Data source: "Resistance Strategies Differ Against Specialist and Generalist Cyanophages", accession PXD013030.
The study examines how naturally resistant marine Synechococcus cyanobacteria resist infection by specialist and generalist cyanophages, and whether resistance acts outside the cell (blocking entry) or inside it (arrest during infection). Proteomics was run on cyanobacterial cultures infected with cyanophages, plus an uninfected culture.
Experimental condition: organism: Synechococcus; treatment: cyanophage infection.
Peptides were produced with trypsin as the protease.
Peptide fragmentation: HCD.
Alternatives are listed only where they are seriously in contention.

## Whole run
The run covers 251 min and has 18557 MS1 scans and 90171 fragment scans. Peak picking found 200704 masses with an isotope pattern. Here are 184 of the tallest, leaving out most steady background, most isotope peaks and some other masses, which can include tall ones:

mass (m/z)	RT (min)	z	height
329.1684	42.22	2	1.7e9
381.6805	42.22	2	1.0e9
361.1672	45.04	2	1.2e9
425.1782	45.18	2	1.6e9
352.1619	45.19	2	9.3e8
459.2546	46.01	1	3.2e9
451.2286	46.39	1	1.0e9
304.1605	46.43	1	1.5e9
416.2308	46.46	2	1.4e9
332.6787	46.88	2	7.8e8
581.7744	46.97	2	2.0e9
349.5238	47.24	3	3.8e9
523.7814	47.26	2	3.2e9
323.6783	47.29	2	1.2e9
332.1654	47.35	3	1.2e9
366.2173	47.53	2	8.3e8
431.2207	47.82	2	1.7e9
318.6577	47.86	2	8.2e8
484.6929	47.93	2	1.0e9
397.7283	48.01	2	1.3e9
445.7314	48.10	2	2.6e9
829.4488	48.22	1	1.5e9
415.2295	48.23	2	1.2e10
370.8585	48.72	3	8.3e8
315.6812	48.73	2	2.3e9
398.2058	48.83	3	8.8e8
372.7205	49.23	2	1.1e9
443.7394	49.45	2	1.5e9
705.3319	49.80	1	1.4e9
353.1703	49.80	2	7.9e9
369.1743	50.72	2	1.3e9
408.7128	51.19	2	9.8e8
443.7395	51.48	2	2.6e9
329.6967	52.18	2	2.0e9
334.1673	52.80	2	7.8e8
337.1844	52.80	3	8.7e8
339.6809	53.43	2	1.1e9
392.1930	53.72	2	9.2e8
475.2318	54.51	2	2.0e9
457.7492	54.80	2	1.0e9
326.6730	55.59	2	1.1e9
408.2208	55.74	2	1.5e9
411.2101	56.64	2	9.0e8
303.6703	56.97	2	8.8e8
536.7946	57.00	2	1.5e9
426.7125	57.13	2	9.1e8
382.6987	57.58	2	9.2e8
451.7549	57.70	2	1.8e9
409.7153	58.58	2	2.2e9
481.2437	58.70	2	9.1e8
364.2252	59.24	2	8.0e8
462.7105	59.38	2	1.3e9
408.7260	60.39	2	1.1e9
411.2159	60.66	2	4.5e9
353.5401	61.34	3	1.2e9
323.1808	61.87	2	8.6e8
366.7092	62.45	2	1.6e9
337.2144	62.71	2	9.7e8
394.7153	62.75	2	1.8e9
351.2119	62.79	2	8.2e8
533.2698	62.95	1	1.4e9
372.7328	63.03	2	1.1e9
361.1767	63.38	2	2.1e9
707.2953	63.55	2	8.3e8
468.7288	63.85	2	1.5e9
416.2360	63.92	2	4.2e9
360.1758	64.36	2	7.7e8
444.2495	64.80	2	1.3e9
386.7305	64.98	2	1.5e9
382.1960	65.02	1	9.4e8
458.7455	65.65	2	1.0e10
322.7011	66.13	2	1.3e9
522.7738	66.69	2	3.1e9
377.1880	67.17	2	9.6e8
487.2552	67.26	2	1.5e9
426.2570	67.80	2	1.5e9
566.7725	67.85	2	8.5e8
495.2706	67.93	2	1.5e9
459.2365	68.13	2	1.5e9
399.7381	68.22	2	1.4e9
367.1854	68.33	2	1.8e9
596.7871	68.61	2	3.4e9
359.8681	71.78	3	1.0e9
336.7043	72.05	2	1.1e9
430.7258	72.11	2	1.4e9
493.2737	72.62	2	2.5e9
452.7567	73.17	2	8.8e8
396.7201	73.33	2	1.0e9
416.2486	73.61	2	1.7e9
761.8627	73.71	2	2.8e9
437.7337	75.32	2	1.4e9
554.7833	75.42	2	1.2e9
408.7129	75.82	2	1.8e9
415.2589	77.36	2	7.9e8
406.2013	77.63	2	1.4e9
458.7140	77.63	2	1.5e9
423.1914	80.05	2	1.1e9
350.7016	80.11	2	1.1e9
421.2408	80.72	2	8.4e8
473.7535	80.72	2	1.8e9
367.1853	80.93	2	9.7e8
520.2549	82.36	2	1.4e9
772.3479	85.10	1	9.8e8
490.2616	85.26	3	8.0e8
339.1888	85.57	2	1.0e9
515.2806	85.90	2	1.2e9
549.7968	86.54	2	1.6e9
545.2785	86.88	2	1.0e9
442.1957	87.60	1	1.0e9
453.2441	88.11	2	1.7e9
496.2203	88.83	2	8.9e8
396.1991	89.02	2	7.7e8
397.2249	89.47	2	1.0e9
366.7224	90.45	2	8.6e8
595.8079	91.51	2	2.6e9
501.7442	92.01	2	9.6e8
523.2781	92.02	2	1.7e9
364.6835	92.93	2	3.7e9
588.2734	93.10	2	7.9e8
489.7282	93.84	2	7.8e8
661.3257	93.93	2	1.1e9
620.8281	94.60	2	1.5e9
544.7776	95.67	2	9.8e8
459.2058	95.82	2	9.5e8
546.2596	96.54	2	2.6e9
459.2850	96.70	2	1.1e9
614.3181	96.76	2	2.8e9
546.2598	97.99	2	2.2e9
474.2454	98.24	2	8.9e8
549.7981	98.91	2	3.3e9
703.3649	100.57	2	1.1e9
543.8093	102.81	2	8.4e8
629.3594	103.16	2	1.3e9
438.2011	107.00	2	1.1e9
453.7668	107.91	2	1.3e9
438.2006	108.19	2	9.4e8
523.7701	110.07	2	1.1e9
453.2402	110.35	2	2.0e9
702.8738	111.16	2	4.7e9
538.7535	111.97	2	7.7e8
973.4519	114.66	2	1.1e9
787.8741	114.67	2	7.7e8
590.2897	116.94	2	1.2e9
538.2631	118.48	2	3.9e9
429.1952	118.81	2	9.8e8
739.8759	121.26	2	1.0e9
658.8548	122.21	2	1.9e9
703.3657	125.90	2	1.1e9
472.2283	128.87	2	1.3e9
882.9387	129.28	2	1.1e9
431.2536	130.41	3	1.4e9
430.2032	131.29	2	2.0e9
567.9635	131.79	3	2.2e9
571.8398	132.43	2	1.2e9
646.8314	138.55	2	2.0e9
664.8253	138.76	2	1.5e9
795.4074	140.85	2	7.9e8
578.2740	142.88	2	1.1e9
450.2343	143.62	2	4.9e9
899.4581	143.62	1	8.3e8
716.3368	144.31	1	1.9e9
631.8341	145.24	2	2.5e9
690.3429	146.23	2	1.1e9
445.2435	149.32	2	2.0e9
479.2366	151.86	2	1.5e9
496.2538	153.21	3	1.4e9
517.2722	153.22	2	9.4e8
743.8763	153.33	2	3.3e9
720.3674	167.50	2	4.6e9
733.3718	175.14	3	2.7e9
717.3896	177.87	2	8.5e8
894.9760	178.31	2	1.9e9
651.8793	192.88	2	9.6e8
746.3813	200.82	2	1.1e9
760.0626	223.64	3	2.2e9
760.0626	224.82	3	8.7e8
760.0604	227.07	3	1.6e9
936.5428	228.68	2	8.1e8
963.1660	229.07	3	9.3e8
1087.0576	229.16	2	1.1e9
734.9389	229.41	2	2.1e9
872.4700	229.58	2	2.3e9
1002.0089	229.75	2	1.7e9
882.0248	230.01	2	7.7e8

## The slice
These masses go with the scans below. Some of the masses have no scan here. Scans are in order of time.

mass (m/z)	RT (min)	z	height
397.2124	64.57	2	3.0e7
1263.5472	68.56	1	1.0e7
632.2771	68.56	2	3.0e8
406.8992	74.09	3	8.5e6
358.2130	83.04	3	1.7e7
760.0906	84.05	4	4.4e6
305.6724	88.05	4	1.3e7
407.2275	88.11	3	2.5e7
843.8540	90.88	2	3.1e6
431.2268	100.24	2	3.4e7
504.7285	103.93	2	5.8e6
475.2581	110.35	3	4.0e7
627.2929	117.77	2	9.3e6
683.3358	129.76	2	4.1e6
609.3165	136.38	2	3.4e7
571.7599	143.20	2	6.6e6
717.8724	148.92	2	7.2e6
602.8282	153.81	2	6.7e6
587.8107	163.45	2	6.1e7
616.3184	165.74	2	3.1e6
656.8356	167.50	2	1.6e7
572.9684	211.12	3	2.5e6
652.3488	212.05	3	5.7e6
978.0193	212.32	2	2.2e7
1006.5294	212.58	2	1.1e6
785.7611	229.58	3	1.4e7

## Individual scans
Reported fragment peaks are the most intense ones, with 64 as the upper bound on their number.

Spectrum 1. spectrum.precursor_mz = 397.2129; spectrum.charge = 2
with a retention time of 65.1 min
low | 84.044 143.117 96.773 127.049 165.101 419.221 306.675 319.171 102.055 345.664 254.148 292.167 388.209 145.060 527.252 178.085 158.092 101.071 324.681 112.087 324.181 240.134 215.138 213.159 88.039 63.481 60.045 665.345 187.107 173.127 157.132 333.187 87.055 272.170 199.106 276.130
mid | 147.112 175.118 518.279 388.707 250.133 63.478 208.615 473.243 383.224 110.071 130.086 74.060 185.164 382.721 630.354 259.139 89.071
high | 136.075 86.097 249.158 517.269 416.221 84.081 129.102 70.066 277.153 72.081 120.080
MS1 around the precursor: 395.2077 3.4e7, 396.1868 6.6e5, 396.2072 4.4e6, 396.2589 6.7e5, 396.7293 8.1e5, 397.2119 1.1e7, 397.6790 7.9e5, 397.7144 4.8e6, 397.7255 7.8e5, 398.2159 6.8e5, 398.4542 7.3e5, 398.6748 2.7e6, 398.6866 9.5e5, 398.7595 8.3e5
Assignments: {"y1": 175.12, "y3": 319.17, "y4": 416.22, "y4(2+)": 208.62, "y5": 517.27, "y5(2+)": 259.14, "y6": 630.35, "b2": 277.15, "y1-NH3": 158.09, "y5-H2O(2+)": 250.13, "y6-H2O(2+)": 306.68, "a2": 249.16, "precursor-H2O(2+)": 388.21, "internal SG-H2O": 127.05, "internal SG": 145.06, "internal TP": 199.11, "internal LT": 215.14, "imm. S": 60.05, "imm. P": 70.07, "imm. T": 74.06, "imm. L/I": 86.10, "imm. R-NH3": 112.09, "imm. Y": 136.08}
Candidate: YLTPSGR (0.70); alternatively another sequence or form (0.30)

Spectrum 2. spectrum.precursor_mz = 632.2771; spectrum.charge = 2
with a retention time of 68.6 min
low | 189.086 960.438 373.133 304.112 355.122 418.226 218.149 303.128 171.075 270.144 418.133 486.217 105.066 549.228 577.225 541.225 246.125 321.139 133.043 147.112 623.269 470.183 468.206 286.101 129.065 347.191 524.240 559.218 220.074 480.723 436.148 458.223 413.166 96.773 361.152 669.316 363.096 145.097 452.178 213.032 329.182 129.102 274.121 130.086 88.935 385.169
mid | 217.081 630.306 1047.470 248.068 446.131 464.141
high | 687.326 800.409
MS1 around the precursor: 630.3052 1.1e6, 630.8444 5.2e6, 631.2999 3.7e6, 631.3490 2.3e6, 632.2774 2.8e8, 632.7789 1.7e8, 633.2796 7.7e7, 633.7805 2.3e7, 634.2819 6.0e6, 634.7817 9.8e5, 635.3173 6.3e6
Assignments: {"y1": 147.11, "y2": 218.15, "y3": 347.19, "y4": 418.23, "y6": 630.31, "y7": 687.33, "y8": 800.41, "y9": 960.44, "y9(2+)": 480.72, "y10": 1047.47, "y10(2+)": 524.24, "b2": 217.08, "b3": 304.11, "b4": 464.14, "b5": 577.23, "y1-H2O": 129.10, "y1-NH3": 130.09, "y3-H2O": 329.18, "y7-H2O": 669.32, "b3-H2O": 286.10, "b4-H2O": 446.13, "b5-H2O": 559.22, "a2": 189.09, "a4": 436.15, "a5": 549.23, "precursor-H2O(2+)": 623.27, "internal SC[Carbamidomethyl]-CO": 220.07, "internal C[Carbamidomethyl]I-CO": 246.13, "internal SC[Carbamidomethyl]": 248.07, "internal C[Carbamidomethyl]I": 274.12, "internal SC[Carbamidomethyl]I": 361.15, "internal DSC[Carbamidomethyl]": 363.10, "internal PDAE": 413.17, "imm. C(cam)": 133.04}
Candidate: TDSC[Carbamidomethyl]IGPDAEAK (0.99)

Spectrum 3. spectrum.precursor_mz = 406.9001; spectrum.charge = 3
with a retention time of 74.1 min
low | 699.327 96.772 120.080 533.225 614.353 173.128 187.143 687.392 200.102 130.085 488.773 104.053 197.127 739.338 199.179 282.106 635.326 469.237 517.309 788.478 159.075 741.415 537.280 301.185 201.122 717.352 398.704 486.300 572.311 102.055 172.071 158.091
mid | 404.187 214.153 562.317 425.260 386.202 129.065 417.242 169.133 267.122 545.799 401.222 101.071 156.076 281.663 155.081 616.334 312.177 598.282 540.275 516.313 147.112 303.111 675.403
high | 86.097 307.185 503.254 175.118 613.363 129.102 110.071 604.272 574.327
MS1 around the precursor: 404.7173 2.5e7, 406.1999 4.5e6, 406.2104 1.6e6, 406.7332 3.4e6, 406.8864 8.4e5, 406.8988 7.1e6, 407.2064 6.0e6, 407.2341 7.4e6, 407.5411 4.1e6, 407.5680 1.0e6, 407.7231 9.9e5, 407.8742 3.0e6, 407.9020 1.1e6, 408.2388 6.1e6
Assignments: {"y1": 175.12, "y2": 312.18, "y3": 425.26, "y4": 562.32, "y4(2+)": 281.66, "y5": 675.40, "y6": 788.48, "y8(2+)": 488.77, "y9(2+)": 545.80, "y1-NH3": 158.09, "y9-NH3(2+)": 537.28, "precursor-NH3(3+)": 401.22, "internal NGM": 303.11, "imm. L/I": 86.10, "imm. M": 104.05, "imm. H": 110.07}
Candidate: KNGMLLHIHR (0.99)

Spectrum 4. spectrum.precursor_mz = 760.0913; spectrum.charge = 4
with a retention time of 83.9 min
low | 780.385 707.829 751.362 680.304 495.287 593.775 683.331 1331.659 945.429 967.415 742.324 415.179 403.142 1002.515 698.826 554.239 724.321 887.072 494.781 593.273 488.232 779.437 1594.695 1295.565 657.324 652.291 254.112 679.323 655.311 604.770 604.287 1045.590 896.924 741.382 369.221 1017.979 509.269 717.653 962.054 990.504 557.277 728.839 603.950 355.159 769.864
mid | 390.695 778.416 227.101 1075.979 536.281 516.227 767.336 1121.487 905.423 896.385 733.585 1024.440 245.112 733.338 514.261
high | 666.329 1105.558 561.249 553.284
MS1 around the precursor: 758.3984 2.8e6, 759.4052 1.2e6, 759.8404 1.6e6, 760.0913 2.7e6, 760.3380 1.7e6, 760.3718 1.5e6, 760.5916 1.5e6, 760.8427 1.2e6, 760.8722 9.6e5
Assignments: -
Candidate: unidentified

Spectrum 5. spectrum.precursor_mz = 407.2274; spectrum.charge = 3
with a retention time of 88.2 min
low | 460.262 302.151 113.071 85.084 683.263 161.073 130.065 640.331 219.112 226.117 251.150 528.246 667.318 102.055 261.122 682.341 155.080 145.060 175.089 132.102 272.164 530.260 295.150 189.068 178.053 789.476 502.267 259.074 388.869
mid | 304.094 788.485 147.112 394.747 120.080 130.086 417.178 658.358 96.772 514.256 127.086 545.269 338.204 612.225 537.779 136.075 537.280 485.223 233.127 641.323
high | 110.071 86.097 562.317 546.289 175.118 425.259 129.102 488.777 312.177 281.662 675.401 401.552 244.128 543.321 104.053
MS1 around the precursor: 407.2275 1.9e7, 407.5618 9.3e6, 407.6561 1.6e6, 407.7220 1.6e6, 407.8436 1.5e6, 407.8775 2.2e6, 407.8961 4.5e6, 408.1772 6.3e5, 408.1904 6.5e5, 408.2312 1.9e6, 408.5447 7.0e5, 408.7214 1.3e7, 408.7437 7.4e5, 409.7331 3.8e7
Relative to scan 3, this peptide measures about 0.98 Da heavier. The peaks in common include scan 3's y1, y2, y3, y4, y4(2+), y5, y6 and y8(2+). Moved by the same mass, divided by the ion's charge: that scan's y9(2+) to 546.29.
Assignments: {"y1": 175.12, "y2": 312.18, "y3": 425.26, "y4": 562.32, "y4(2+)": 281.66, "y5": 675.40, "y5(2+)": 338.20, "y6": 788.49, "y6(2+)": 394.75, "y7(2+)": 460.26, "y8(2+)": 488.78, "y9(2+)": 546.29, "b2": 244.13, "b5": 545.27, "b6": 658.36, "y2-NH3": 295.15, "y9-NH3(2+)": 537.78, "b2-H2O": 226.12, "b5-NH3": 528.25, "b6-NH3": 641.32, "precursor-NH3(3+)": 401.55, "internal GM-CO": 161.07, "internal GM": 189.07, "internal LH": 251.15, "internal GML": 302.15, "internal N[Deamidated]GM": 304.09, "internal N[Deamidated]GML": 417.18, "imm. L/I": 86.10, "imm. M": 104.05, "imm. H": 110.07}
Candidate: KN[Deamidated]GMLLHIHR (0.99)

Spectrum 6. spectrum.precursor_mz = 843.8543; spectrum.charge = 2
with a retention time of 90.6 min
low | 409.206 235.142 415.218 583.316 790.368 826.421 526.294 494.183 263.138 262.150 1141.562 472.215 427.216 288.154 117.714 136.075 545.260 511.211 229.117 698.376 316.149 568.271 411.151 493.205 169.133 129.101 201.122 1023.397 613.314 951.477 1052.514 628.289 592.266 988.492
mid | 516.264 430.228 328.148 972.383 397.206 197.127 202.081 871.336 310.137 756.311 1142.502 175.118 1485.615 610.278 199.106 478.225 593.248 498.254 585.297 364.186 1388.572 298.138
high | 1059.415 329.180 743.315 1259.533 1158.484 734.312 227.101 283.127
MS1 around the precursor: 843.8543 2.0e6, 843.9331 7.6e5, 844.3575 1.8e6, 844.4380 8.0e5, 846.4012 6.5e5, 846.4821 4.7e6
Assignments: {"y1": 175.12, "y4": 478.23, "y5": 593.25, "y6": 756.31, "y7": 871.34, "y8": 972.38, "y9": 1059.42, "y10": 1158.48, "y11": 1259.53, "y12": 1388.57, "y13": 1485.62, "y13(2+)": 743.32, "b2": 202.08, "b6": 628.29, "y13-H2O(2+)": 734.31, "b4-NH3": 411.15, "b5-H2O": 511.21, "b6-H2O": 610.28, "internal PE-CO": 199.11, "internal TV": 201.12, "internal PE": 227.10, "internal TVS": 288.15, "internal PET-H2O": 310.14, "internal PET": 328.15, "internal PETV": 427.22, "imm. Y": 136.08}
Candidate: SNPETVSTDYDTSDR (0.99)

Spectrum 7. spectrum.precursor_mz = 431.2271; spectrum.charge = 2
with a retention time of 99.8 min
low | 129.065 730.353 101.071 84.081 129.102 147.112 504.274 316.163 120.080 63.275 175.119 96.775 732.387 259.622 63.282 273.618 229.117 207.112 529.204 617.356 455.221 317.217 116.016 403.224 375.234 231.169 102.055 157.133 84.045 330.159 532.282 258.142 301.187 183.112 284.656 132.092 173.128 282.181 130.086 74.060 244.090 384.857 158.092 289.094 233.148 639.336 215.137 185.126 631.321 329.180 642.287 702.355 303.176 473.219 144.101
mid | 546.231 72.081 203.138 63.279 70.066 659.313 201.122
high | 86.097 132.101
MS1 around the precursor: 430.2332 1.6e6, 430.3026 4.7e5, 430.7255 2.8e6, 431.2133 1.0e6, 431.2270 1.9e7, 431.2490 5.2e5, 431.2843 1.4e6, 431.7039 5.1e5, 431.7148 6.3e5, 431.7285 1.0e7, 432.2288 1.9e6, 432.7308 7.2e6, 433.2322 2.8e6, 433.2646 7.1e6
Assignments: {"y1": 132.10, "y2": 203.14, "b2": 258.14, "b4": 546.23, "b4(2+)": 273.62, "b5": 659.31, "b5(2+)": 330.16, "b6": 730.35, "y2-H2O": 185.13, "b4-NH3": 529.20, "b5-NH3": 642.29, "a5": 631.32, "a6": 702.36, "internal QC[Carbamidomethyl]": 289.09, "imm. E-H2O": 84.05, "imm. K-NH3": 84.08, "imm. L/I": 86.10, "imm. Q": 101.07, "imm. E": 102.06}
Candidate: KEQC[Carbamidomethyl]LAL (0.75); alternatively another sequence or form (0.25)

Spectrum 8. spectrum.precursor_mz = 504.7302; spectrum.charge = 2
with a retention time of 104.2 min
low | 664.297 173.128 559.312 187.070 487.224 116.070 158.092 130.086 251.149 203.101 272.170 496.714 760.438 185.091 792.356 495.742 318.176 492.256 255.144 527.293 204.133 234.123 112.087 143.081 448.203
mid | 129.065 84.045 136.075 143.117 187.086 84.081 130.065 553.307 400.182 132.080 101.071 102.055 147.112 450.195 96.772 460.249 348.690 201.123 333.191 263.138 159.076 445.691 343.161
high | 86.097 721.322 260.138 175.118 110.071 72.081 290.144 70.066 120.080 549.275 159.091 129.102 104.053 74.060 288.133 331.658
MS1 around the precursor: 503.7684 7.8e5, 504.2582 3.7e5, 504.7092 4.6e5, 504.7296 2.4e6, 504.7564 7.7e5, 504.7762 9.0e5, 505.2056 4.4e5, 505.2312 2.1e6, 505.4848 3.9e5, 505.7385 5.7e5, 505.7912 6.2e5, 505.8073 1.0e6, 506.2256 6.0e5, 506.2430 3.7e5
Assignments: {"y1": 175.12, "y4": 492.26, "y5": 549.28, "y6": 664.30, "y7": 721.32, "b2": 288.13, "y1-NH3": 158.09, "y8-NH3(2+)": 445.69, "a1": 74.06, "a2": 260.14, "imm. P": 70.07, "imm. R-NH3": 112.09, "imm. Y": 136.08, "imm. W": 159.09}
Candidate: TWGDGPYGR (0.85); alternatively another sequence or form (0.15)

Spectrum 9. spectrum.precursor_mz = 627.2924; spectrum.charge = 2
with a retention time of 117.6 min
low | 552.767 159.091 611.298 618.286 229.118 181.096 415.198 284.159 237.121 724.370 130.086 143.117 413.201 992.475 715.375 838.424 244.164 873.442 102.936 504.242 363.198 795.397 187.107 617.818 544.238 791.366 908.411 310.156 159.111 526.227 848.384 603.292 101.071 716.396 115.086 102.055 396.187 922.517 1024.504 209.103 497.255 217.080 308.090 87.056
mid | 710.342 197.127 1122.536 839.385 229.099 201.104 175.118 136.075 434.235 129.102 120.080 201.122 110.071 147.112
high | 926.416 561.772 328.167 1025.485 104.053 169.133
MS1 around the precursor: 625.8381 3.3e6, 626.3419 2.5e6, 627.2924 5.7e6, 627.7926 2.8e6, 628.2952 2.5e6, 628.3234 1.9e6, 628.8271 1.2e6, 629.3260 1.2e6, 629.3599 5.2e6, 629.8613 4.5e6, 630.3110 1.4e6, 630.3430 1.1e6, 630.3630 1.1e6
Assignments: {"y1": 175.12, "y3": 363.20, "y4": 434.24, "y6": 710.34, "y7": 839.39, "y8": 926.42, "y9": 1025.49, "y10": 1122.54, "y10(2+)": 561.77, "b2": 229.10, "b3": 328.17, "b4": 415.20, "b5": 544.24, "y8-H2O": 908.41, "y9-H2O(2+)": 504.24, "y10-H2O(2+)": 552.77, "b3-H2O": 310.16, "b5-H2O": 526.23, "a2": 201.10, "precursor-H2O(2+)": 618.29, "internal VS-CO": 159.11, "internal PV-CO": 169.13, "internal VS": 187.11, "internal PV": 197.13, "internal SE": 217.08, "internal PVS": 284.16, "internal PVSE": 413.20, "imm. E": 102.06, "imm. M": 104.05, "imm. F": 120.08}
Candidate: MPVSEFEATSR (0.99)

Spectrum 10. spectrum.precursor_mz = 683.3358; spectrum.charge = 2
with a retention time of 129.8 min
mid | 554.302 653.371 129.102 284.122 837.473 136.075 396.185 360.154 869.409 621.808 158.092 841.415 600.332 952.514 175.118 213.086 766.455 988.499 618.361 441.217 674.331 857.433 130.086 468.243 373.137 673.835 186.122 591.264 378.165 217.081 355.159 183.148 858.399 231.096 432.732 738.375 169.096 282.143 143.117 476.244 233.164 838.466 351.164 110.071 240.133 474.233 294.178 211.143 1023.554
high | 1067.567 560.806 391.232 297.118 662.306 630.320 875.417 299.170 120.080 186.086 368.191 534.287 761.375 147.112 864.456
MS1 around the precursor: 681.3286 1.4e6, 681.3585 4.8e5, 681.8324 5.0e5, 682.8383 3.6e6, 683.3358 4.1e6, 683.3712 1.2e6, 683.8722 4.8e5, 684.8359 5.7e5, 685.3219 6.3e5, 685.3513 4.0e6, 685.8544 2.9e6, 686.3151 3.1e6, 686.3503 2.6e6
Assignments: {"y1": 147.11, "y5": 476.24, "y6": 591.26, "y7": 662.31, "y8": 761.38, "y9": 875.42, "y10": 988.50, "b2": 231.10, "b3": 378.17, "y1-H2O": 129.10, "y1-NH3": 130.09, "b2-H2O": 213.09, "b3-H2O": 360.15, "precursor-H2O(2+)": 674.33, "imm. F": 120.08}
Candidate: ETFLNVADNSGAK (0.99)

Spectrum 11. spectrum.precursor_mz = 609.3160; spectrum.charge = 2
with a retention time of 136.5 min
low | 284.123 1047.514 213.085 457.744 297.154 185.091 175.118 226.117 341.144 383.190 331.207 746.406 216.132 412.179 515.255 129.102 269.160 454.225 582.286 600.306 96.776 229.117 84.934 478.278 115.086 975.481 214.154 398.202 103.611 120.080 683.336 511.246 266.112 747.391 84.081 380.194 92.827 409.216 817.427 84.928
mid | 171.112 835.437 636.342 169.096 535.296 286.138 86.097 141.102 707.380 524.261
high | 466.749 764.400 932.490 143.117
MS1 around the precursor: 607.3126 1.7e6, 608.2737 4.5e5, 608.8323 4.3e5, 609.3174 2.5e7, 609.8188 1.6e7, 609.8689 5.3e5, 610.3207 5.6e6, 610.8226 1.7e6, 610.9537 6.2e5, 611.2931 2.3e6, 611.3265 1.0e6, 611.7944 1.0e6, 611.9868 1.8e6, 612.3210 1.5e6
Assignments: {"y1": 175.12, "y3": 331.21, "y4": 478.28, "y5": 535.30, "y6": 636.34, "y7": 707.38, "y8": 764.40, "y9": 835.44, "y10": 932.49, "y10(2+)": 466.75, "y11": 1047.51, "y11(2+)": 524.26, "b2": 171.11, "b3": 286.14, "b4": 383.19, "b5": 454.23, "b6": 511.25, "b7": 582.29, "b8": 683.34, "y9-H2O": 817.43, "y9-H2O(2+)": 409.22, "y10-H2O(2+)": 457.74, "y11-H2O(2+)": 515.26, "a2": 143.12, "precursor-H2O(2+)": 600.31, "internal PA-CO": 141.10, "internal PA": 169.10, "internal DP-CO": 185.09, "internal DP": 213.09, "internal PAG": 226.12, "internal ID": 229.12, "internal DPA": 284.12, "internal PAGA": 297.15, "internal DPAG": 341.14, "internal PAGAT": 398.20, "imm. L/I": 86.10, "imm. F": 120.08}
Candidate: GIDPAGATGFGVR (0.50); alternatively GLDPAGATGFGVR (0.50)

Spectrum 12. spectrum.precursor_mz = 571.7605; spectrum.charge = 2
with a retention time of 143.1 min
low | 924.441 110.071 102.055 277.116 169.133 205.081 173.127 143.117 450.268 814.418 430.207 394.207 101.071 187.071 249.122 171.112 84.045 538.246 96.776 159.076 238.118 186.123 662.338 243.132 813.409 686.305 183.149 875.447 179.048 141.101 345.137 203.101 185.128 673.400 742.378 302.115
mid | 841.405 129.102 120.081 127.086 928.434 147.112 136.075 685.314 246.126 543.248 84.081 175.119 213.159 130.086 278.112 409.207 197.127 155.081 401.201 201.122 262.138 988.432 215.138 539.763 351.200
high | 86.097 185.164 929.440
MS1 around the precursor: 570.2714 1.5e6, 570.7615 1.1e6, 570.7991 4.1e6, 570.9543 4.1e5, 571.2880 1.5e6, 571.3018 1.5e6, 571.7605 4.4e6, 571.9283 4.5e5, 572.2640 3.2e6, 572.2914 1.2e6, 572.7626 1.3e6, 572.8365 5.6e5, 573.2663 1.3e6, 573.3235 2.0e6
Assignments: {"y1": 147.11, "y2": 262.14, "y3": 409.21, "y4": 538.25, "y5": 685.31, "y7": 841.41, "y8": 988.43, "y9(2+)": 543.25, "b2": 155.08, "b3": 302.12, "y1-H2O": 129.10, "y1-NH3": 130.09, "y8-CH4SO": 924.44, "b3-CH4SO": 238.12, "b5-CH4SO": 394.21, "a2": 127.09, "precursor-CH4SO(2+)": 539.76, "imm. E-H2O": 84.05, "imm. K-NH3": 84.08, "imm. E": 102.06, "imm. F": 120.08}
Candidate: GPM[Oxidation]GVFEFDK (0.99)

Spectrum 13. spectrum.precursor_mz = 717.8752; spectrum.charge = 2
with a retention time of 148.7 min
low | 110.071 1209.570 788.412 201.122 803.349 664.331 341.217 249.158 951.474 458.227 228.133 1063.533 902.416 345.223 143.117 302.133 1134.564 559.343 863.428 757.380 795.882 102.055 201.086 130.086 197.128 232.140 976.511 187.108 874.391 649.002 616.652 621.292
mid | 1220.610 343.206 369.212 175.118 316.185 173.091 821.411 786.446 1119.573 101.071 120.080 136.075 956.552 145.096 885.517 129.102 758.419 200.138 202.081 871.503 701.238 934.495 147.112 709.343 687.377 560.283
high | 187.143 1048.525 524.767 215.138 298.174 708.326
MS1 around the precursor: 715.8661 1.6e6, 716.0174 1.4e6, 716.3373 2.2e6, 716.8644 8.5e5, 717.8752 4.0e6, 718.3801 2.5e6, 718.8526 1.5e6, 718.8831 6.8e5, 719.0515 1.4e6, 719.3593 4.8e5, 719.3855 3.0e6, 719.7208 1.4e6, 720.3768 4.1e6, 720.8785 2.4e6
Assignments: {"y1": 147.11, "y5": 559.34, "y7": 788.41, "y8": 951.47, "y9": 1048.53, "y9(2+)": 524.77, "y10": 1119.57, "y10(2+)": 560.28, "y11": 1220.61, "b2": 215.14, "b3": 316.19, "y1-H2O": 129.10, "y1-NH3": 130.09, "b2-H2O": 197.13, "b3-H2O": 298.17, "b4-H2O": 369.21, "a2": 187.14, "internal TA-CO": 145.10, "internal TA": 173.09, "internal EA": 201.09, "imm. E": 102.06, "imm. Y": 136.08}
Candidate: TLTAPYNDLEAVK (0.99)

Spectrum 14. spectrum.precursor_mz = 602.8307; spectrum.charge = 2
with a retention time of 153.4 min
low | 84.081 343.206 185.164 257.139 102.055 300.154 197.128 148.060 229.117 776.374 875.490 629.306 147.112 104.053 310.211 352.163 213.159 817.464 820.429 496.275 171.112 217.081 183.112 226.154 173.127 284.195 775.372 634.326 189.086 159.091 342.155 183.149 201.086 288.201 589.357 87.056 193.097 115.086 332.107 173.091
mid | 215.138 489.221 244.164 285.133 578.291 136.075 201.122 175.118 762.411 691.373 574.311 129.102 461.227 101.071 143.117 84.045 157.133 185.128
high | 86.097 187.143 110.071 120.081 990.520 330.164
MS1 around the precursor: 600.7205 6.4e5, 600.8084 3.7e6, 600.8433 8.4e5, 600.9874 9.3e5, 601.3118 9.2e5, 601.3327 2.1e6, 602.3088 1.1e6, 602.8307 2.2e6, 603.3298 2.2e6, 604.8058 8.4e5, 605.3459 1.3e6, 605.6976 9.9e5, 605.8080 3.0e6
Assignments: {"y1": 147.11, "y2": 244.16, "y6": 578.29, "y7": 691.37, "y8": 762.41, "y9": 875.49, "y10": 990.52, "b2": 215.14, "b3": 330.16, "y1-H2O": 129.10, "y2-H2O": 226.15, "b2-H2O": 197.13, "b5-H2O": 496.28, "a2": 187.14, "internal LG-CO": 143.12, "internal LA-CO": 157.13, "internal LG": 171.11, "internal LA": 185.13, "internal LD-CO": 201.12, "internal LD": 229.12, "internal DLA": 300.15, "imm. K-NH3": 84.08, "imm. L/I": 86.10, "imm. Y": 136.08}
Candidate: TLDLALGGGYPK (0.99)

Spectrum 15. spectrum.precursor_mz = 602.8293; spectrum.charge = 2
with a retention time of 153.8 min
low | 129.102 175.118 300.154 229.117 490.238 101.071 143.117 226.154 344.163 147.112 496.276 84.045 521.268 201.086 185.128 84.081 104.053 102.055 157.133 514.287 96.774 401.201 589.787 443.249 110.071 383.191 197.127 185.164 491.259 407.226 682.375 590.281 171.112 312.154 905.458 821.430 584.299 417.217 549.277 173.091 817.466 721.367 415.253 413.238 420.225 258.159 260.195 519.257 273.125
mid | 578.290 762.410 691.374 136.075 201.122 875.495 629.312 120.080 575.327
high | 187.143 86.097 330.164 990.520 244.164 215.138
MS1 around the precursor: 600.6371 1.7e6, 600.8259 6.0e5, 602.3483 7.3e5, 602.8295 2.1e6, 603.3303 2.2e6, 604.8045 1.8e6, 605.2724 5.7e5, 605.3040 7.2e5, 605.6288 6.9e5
The same precursor as scan 14 and at about the same time. Shared peaks include scan 14's b3, y1, y2, y6, y7, y8, y9 and y10.
Assignments: {"y1": 147.11, "y2": 244.16, "y3": 407.23, "y5": 521.27, "y6": 578.29, "y7": 691.37, "y8": 762.41, "y9": 875.50, "y10": 990.52, "b2": 215.14, "b3": 330.16, "b4": 443.25, "b5": 514.29, "y1-H2O": 129.10, "y2-H2O": 226.15, "b2-H2O": 197.13, "b3-H2O": 312.15, "b5-H2O": 496.28, "a2": 187.14, "a4": 415.25, "internal LG-CO": 143.12, "internal LA-CO": 157.13, "internal LG": 171.11, "internal LA": 185.13, "internal LD-CO": 201.12, "internal LD": 229.12, "internal DLA": 300.15, "internal LDLA": 413.24, "imm. K-NH3": 84.08, "imm. L/I": 86.10, "imm. Y": 136.08}
Candidate: TLDLALGGGYPK (0.99)

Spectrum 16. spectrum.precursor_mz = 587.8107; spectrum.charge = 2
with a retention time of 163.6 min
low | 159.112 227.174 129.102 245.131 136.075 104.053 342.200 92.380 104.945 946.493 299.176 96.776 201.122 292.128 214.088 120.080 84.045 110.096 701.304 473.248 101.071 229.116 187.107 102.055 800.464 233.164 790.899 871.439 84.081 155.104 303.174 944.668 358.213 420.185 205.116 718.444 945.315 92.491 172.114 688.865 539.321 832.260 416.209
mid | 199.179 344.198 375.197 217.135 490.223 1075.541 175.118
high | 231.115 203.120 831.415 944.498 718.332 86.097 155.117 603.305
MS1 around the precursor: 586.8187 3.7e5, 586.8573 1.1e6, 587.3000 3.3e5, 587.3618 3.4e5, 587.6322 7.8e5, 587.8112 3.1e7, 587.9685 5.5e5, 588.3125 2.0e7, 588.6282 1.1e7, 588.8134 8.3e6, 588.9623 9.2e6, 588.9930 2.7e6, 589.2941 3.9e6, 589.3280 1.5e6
Assignments: {"y1": 175.12, "y3": 375.20, "y4": 490.22, "y5": 603.31, "y6": 718.33, "y7": 831.42, "y7(2+)": 416.21, "y8": 944.50, "y9": 1075.54, "b2": 231.12, "b3": 344.20, "y6-NH3": 701.30, "a2": 203.12, "internal II-CO": 199.18, "internal ID-CO": 201.12, "internal MI-CO": 217.14, "internal II": 227.17, "internal ID": 229.12, "internal MI": 245.13, "internal IID": 342.20, "internal MII": 358.21, "imm. E-H2O": 84.05, "imm. L/I": 86.10, "imm. E": 102.06, "imm. M": 104.05}
Candidate: VMIIDLDAER (0.99)

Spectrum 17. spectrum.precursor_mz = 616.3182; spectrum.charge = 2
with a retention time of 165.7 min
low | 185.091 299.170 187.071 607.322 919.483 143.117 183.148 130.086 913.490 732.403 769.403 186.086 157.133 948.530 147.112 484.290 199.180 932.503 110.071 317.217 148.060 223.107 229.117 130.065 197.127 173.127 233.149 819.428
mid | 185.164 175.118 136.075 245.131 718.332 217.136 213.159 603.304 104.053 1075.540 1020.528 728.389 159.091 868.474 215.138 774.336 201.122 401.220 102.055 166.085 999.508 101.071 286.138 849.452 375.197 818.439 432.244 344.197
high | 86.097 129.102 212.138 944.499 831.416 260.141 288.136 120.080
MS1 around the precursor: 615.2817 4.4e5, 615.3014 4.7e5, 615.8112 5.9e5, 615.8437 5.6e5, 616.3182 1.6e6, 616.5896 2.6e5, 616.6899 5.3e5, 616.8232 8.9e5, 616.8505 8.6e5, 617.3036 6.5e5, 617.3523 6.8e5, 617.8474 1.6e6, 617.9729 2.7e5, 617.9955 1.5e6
Against scan 16, the neutral mass is about 57.02 Da heavier. Shared peaks include scan 16's y1, y3, y5, y6, y7, y8 and y9. Shifted by that mass: scan 16's b2 to 288.14, b3 to 401.22.
Assignments: {"y1": 175.12, "y3": 375.20, "y5": 603.30, "y6": 718.33, "y7": 831.42, "y8": 944.50, "y9": 1075.54, "b2": 288.14, "b3": 401.22, "a1": 129.10, "a2": 260.14, "internal DA": 187.07, "internal ID-CO": 201.12, "internal MI-CO": 217.14, "internal ID": 229.12, "internal MI": 245.13, "imm. L/I": 86.10, "imm. E": 102.06, "imm. M": 104.05}
Candidate: [Carbamidomethyl]-VMIIDLDAER (0.80); alternatively another sequence or form (0.20)

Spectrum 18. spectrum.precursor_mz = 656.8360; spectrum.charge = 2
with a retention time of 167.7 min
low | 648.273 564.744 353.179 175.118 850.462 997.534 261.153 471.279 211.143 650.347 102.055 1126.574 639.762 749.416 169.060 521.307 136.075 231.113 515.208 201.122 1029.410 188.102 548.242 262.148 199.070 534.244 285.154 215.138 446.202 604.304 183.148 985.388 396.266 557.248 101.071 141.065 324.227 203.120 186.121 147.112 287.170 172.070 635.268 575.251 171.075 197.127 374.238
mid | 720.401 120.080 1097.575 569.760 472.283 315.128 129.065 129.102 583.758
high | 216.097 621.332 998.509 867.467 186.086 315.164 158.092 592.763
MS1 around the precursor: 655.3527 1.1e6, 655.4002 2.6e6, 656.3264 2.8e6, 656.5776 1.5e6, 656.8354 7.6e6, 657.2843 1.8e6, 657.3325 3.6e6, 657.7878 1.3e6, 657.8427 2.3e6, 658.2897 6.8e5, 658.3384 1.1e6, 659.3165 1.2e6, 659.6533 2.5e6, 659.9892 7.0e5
Assignments: {"y1": 175.12, "y2": 262.15, "y5": 621.33, "y6": 720.40, "y7": 867.47, "y8": 998.51, "y9": 1097.58, "b2": 216.10, "b3": 315.16, "b4": 446.20, "y1-NH3": 158.09, "y5-NH3": 604.30, "b2-NH3": 199.07, "a2": 188.10, "a3": 287.17, "internal VP": 197.13, "internal VM-CO": 203.12, "internal VM": 231.11, "imm. F": 120.08, "imm. Y": 136.08}
Candidate: TNVMFVPYVSR (0.99)

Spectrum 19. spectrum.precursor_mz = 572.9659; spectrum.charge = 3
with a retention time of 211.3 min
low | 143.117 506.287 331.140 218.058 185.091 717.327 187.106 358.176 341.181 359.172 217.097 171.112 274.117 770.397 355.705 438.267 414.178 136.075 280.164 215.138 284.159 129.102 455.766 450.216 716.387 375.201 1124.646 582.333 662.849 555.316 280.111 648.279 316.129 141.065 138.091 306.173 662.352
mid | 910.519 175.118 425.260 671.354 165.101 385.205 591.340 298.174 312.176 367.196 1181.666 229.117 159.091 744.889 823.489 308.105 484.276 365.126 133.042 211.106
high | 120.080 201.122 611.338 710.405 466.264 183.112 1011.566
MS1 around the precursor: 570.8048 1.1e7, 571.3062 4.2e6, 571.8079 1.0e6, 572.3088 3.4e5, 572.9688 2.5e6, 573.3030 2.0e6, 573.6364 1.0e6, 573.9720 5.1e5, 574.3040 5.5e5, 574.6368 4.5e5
Assignments: {"y1": 175.12, "y2": 312.18, "y3": 425.26, "y4": 611.34, "y4(2+)": 306.17, "y5": 710.41, "y5(2+)": 355.71, "y6": 823.49, "y7": 910.52, "y7(2+)": 455.77, "y8": 1011.57, "y8(2+)": 506.29, "y9": 1124.65, "y10": 1181.67, "y10(2+)": 591.34, "y11(2+)": 671.35, "y12(2+)": 744.89, "b2": 229.12, "y10-H2O(2+)": 582.33, "y11-H2O(2+)": 662.35, "b2-H2O": 211.11, "b3-H2O": 358.18, "a2": 201.12, "internal GL-CO": 143.12, "internal GL": 171.11, "internal LT": 215.14, "internal C[Carbamidomethyl]G": 218.06, "internal FC[Carbamidomethyl]-CO": 280.11, "internal FC[Carbamidomethyl]": 308.11, "internal C[Carbamidomethyl]GL": 331.14, "internal FC[Carbamidomethyl]G": 365.13, "imm. F": 120.08, "imm. C(cam)": 133.04, "imm. W": 159.09, "y11-H2O(2+) 13C": 662.85}
Candidate: EVFC[Carbamidomethyl]GLTSIVWLHR (0.99)

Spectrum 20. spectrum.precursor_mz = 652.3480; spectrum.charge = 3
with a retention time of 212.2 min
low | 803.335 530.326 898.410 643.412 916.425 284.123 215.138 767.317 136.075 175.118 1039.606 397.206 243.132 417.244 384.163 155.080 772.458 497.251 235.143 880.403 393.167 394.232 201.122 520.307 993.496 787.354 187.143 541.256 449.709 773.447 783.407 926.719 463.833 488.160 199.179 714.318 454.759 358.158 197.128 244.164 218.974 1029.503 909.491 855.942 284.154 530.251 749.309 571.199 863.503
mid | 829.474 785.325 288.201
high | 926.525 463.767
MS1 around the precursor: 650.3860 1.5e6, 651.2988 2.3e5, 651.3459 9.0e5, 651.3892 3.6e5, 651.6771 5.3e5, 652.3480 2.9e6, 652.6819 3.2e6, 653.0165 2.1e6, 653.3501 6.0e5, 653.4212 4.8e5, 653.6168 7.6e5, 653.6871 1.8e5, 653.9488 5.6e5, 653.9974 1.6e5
Assignments: {"y1": 175.12, "y2": 288.20, "y3": 417.24, "y4": 530.33, "y5": 643.41, "y6": 772.46, "y7": 829.47, "y8": 926.53, "y8(2+)": 463.77, "y9": 1039.61, "y9(2+)": 520.31, "b2": 243.13, "b3": 358.16, "b8": 803.34, "b9": 916.43, "b10": 1029.50, "y8-NH3": 909.49, "y8-H2O(2+)": 454.76, "b8-H2O": 785.33, "b9-H2O": 898.41, "a2": 215.14, "internal PG": 155.08, "internal PGE": 284.12, "internal LPGE": 397.21}
Candidate: IEDAGDTTLLPGELIELR (0.50); alternatively IEDAGDTTLLPGELIEIR (0.50)

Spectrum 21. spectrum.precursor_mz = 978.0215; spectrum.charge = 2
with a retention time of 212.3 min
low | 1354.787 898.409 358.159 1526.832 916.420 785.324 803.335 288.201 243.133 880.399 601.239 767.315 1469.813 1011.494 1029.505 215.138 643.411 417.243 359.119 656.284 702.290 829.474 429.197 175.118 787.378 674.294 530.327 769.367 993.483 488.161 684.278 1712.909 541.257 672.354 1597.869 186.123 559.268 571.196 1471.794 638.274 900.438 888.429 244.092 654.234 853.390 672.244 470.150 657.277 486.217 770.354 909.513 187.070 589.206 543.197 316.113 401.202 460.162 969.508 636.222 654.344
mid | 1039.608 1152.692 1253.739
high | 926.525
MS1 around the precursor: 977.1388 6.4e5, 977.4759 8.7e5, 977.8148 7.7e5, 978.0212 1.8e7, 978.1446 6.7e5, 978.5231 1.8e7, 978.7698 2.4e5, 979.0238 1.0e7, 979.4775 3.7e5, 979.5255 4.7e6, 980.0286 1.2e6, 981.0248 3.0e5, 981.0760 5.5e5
Assignments: {"y1": 175.12, "y2": 288.20, "y3": 417.24, "y4": 530.33, "y5": 643.41, "y7": 829.47, "y8": 926.53, "y9": 1039.61, "y10": 1152.69, "y11": 1253.74, "y12": 1354.79, "y13": 1469.81, "y14": 1526.83, "y15": 1597.87, "y16": 1712.91, "b2": 243.13, "b3": 358.16, "b4": 429.20, "b5": 486.22, "b6": 601.24, "b7": 702.29, "b8": 803.34, "b9": 916.42, "b10": 1029.51, "b7-H2O": 684.28, "b8-H2O": 785.32, "b9-H2O": 898.41, "b10-H2O": 1011.49, "a2": 215.14, "a4": 401.20, "a7": 674.29, "a9": 888.43, "precursor-NH3(2+)": 969.51, "internal DA": 187.07, "internal DAG": 244.09, "internal EDA": 316.11, "internal DAGD": 359.12}
Candidate: IEDAGDTTLLPGELIELR (0.50); alternatively IEDAGDTTLLPGELIEIR (0.50)

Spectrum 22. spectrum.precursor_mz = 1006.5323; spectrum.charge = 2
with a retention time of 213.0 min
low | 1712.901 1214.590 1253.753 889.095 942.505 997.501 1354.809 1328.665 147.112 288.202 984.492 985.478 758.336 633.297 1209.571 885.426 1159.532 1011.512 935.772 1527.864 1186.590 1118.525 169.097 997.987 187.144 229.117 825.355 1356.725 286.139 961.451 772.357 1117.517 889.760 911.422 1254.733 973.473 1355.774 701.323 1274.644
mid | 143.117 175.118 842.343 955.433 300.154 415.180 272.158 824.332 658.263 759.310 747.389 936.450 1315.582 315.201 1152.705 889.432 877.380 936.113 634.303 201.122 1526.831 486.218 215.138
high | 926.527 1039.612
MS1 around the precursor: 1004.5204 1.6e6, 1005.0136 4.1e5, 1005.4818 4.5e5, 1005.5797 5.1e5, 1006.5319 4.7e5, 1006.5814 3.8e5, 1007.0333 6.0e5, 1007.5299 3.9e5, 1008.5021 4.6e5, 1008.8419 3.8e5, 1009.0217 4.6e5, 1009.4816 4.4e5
Assignments: {"y1": 175.12, "y2": 288.20, "y8": 926.53, "y9": 1039.61, "y10": 1152.71, "y11": 1253.75, "y14": 1526.83, "y16": 1712.90, "b2": 300.15, "b3": 415.18, "b4": 486.22, "b6": 658.26, "b7": 759.31, "b8-H2O": 842.34, "b9-H2O": 955.43, "a1": 143.12, "a2": 272.16, "internal TL-CO": 187.14, "internal TL": 215.14}
Candidate: [Carbamidomethyl]-IEDAGDTTLLPGELIELR (0.35); alternatively [Carbamidomethyl]-IEDAGDTTLLPGELIEIR (0.35); alternatively another sequence or form (0.30)

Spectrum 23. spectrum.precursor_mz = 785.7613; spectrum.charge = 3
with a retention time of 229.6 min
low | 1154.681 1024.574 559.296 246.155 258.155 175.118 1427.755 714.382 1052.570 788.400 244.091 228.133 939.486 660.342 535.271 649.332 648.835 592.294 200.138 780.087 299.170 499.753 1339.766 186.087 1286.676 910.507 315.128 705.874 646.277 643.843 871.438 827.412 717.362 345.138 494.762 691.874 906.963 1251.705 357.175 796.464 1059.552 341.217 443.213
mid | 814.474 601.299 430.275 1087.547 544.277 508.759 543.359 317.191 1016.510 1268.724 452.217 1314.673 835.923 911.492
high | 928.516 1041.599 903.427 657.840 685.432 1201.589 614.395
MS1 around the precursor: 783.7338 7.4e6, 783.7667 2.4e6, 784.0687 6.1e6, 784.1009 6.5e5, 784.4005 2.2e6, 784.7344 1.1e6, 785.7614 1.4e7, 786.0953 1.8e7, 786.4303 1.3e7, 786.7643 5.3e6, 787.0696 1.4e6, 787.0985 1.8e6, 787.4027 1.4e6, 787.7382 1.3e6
Assignments: {"y1": 175.12, "y2": 246.16, "y3": 317.19, "y4": 430.28, "y5": 543.36, "y6": 614.40, "y7": 685.43, "y8": 814.47, "y9": 928.52, "y10": 1041.60, "y11": 1154.68, "y12": 1268.72, "y13": 1339.77, "b2": 258.16, "b5": 559.30, "b6": 660.34, "b7": 717.36, "b8": 788.40, "b9": 903.43, "b9(2+)": 452.22, "b10": 1016.51, "b10(2+)": 508.76, "b11": 1087.55, "b11(2+)": 544.28, "b12": 1201.59, "b12(2+)": 601.30, "b13": 1314.67, "b13(2+)": 657.84, "b14": 1427.76, "b14(2+)": 714.38, "b16(2+)": 835.92, "b17(2+)": 871.44, "b18(2+)": 906.96, "y8-H2O": 796.46, "y9-H2O": 910.51, "y9-NH3": 911.49, "y10-NH3": 1024.57, "y12-NH3": 1251.71, "b9-H2O(2+)": 443.21, "b10-H2O(2+)": 499.75, "b11-H2O(2+)": 535.27, "b12-H2O(2+)": 592.29, "b13-H2O(2+)": 648.84, "b13-NH3(2+)": 649.33, "b14-NH3(2+)": 705.87, "b16-NH3(2+)": 827.41, "a11": 1059.55, "a13": 1286.68, "precursor-NH3(3+)": 780.09, "internal AN": 186.09, "internal NL-CO": 200.14, "internal NL": 228.13, "internal NE": 244.09, "internal LAN": 299.17, "internal NEA": 315.13, "internal NLL": 341.22, "internal TGAD": 345.14, "internal LNE": 357.18}
Candidate: RTPGFTGADLANLLNEAAILAAR (0.99)

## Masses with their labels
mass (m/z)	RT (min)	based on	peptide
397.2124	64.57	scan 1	YLTPSGR (uncertain)
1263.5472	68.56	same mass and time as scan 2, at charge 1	TDSC[Carbamidomethyl]IGPDAEAK
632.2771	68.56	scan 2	TDSC[Carbamidomethyl]IGPDAEAK
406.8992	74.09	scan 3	KNGMLLHIHR
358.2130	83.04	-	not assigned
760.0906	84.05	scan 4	not assigned
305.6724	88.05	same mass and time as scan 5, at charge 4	KN[Deamidated]GMLLHIHR
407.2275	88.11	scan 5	KN[Deamidated]GMLLHIHR
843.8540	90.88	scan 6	SNPETVSTDYDTSDR
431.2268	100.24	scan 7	KEQC[Carbamidomethyl]LAL (uncertain)
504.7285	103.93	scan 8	TWGDGPYGR
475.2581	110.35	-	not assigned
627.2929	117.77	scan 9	MPVSEFEATSR
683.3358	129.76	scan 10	ETFLNVADNSGAK
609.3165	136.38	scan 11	GIDPAGATGFGVR (I or L uncertain)
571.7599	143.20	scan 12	GPM[Oxidation]GVFEFDK
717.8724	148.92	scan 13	TLTAPYNDLEAVK
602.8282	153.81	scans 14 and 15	TLDLALGGGYPK
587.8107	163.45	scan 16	VMIIDLDAER
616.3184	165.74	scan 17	[Carbamidomethyl]-VMIIDLDAER (uncertain)
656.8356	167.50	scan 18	TNVMFVPYVSR
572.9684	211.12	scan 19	EVFC[Carbamidomethyl]GLTSIVWLHR
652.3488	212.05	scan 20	IEDAGDTTLLPGELIELR (I or L uncertain)
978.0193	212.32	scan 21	IEDAGDTTLLPGELIELR (I or L uncertain)
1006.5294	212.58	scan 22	[Carbamidomethyl]-IEDAGDTTLLPGELIELR (only a guess)
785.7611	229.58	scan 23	RTPGFTGADLANLLNEAAILAAR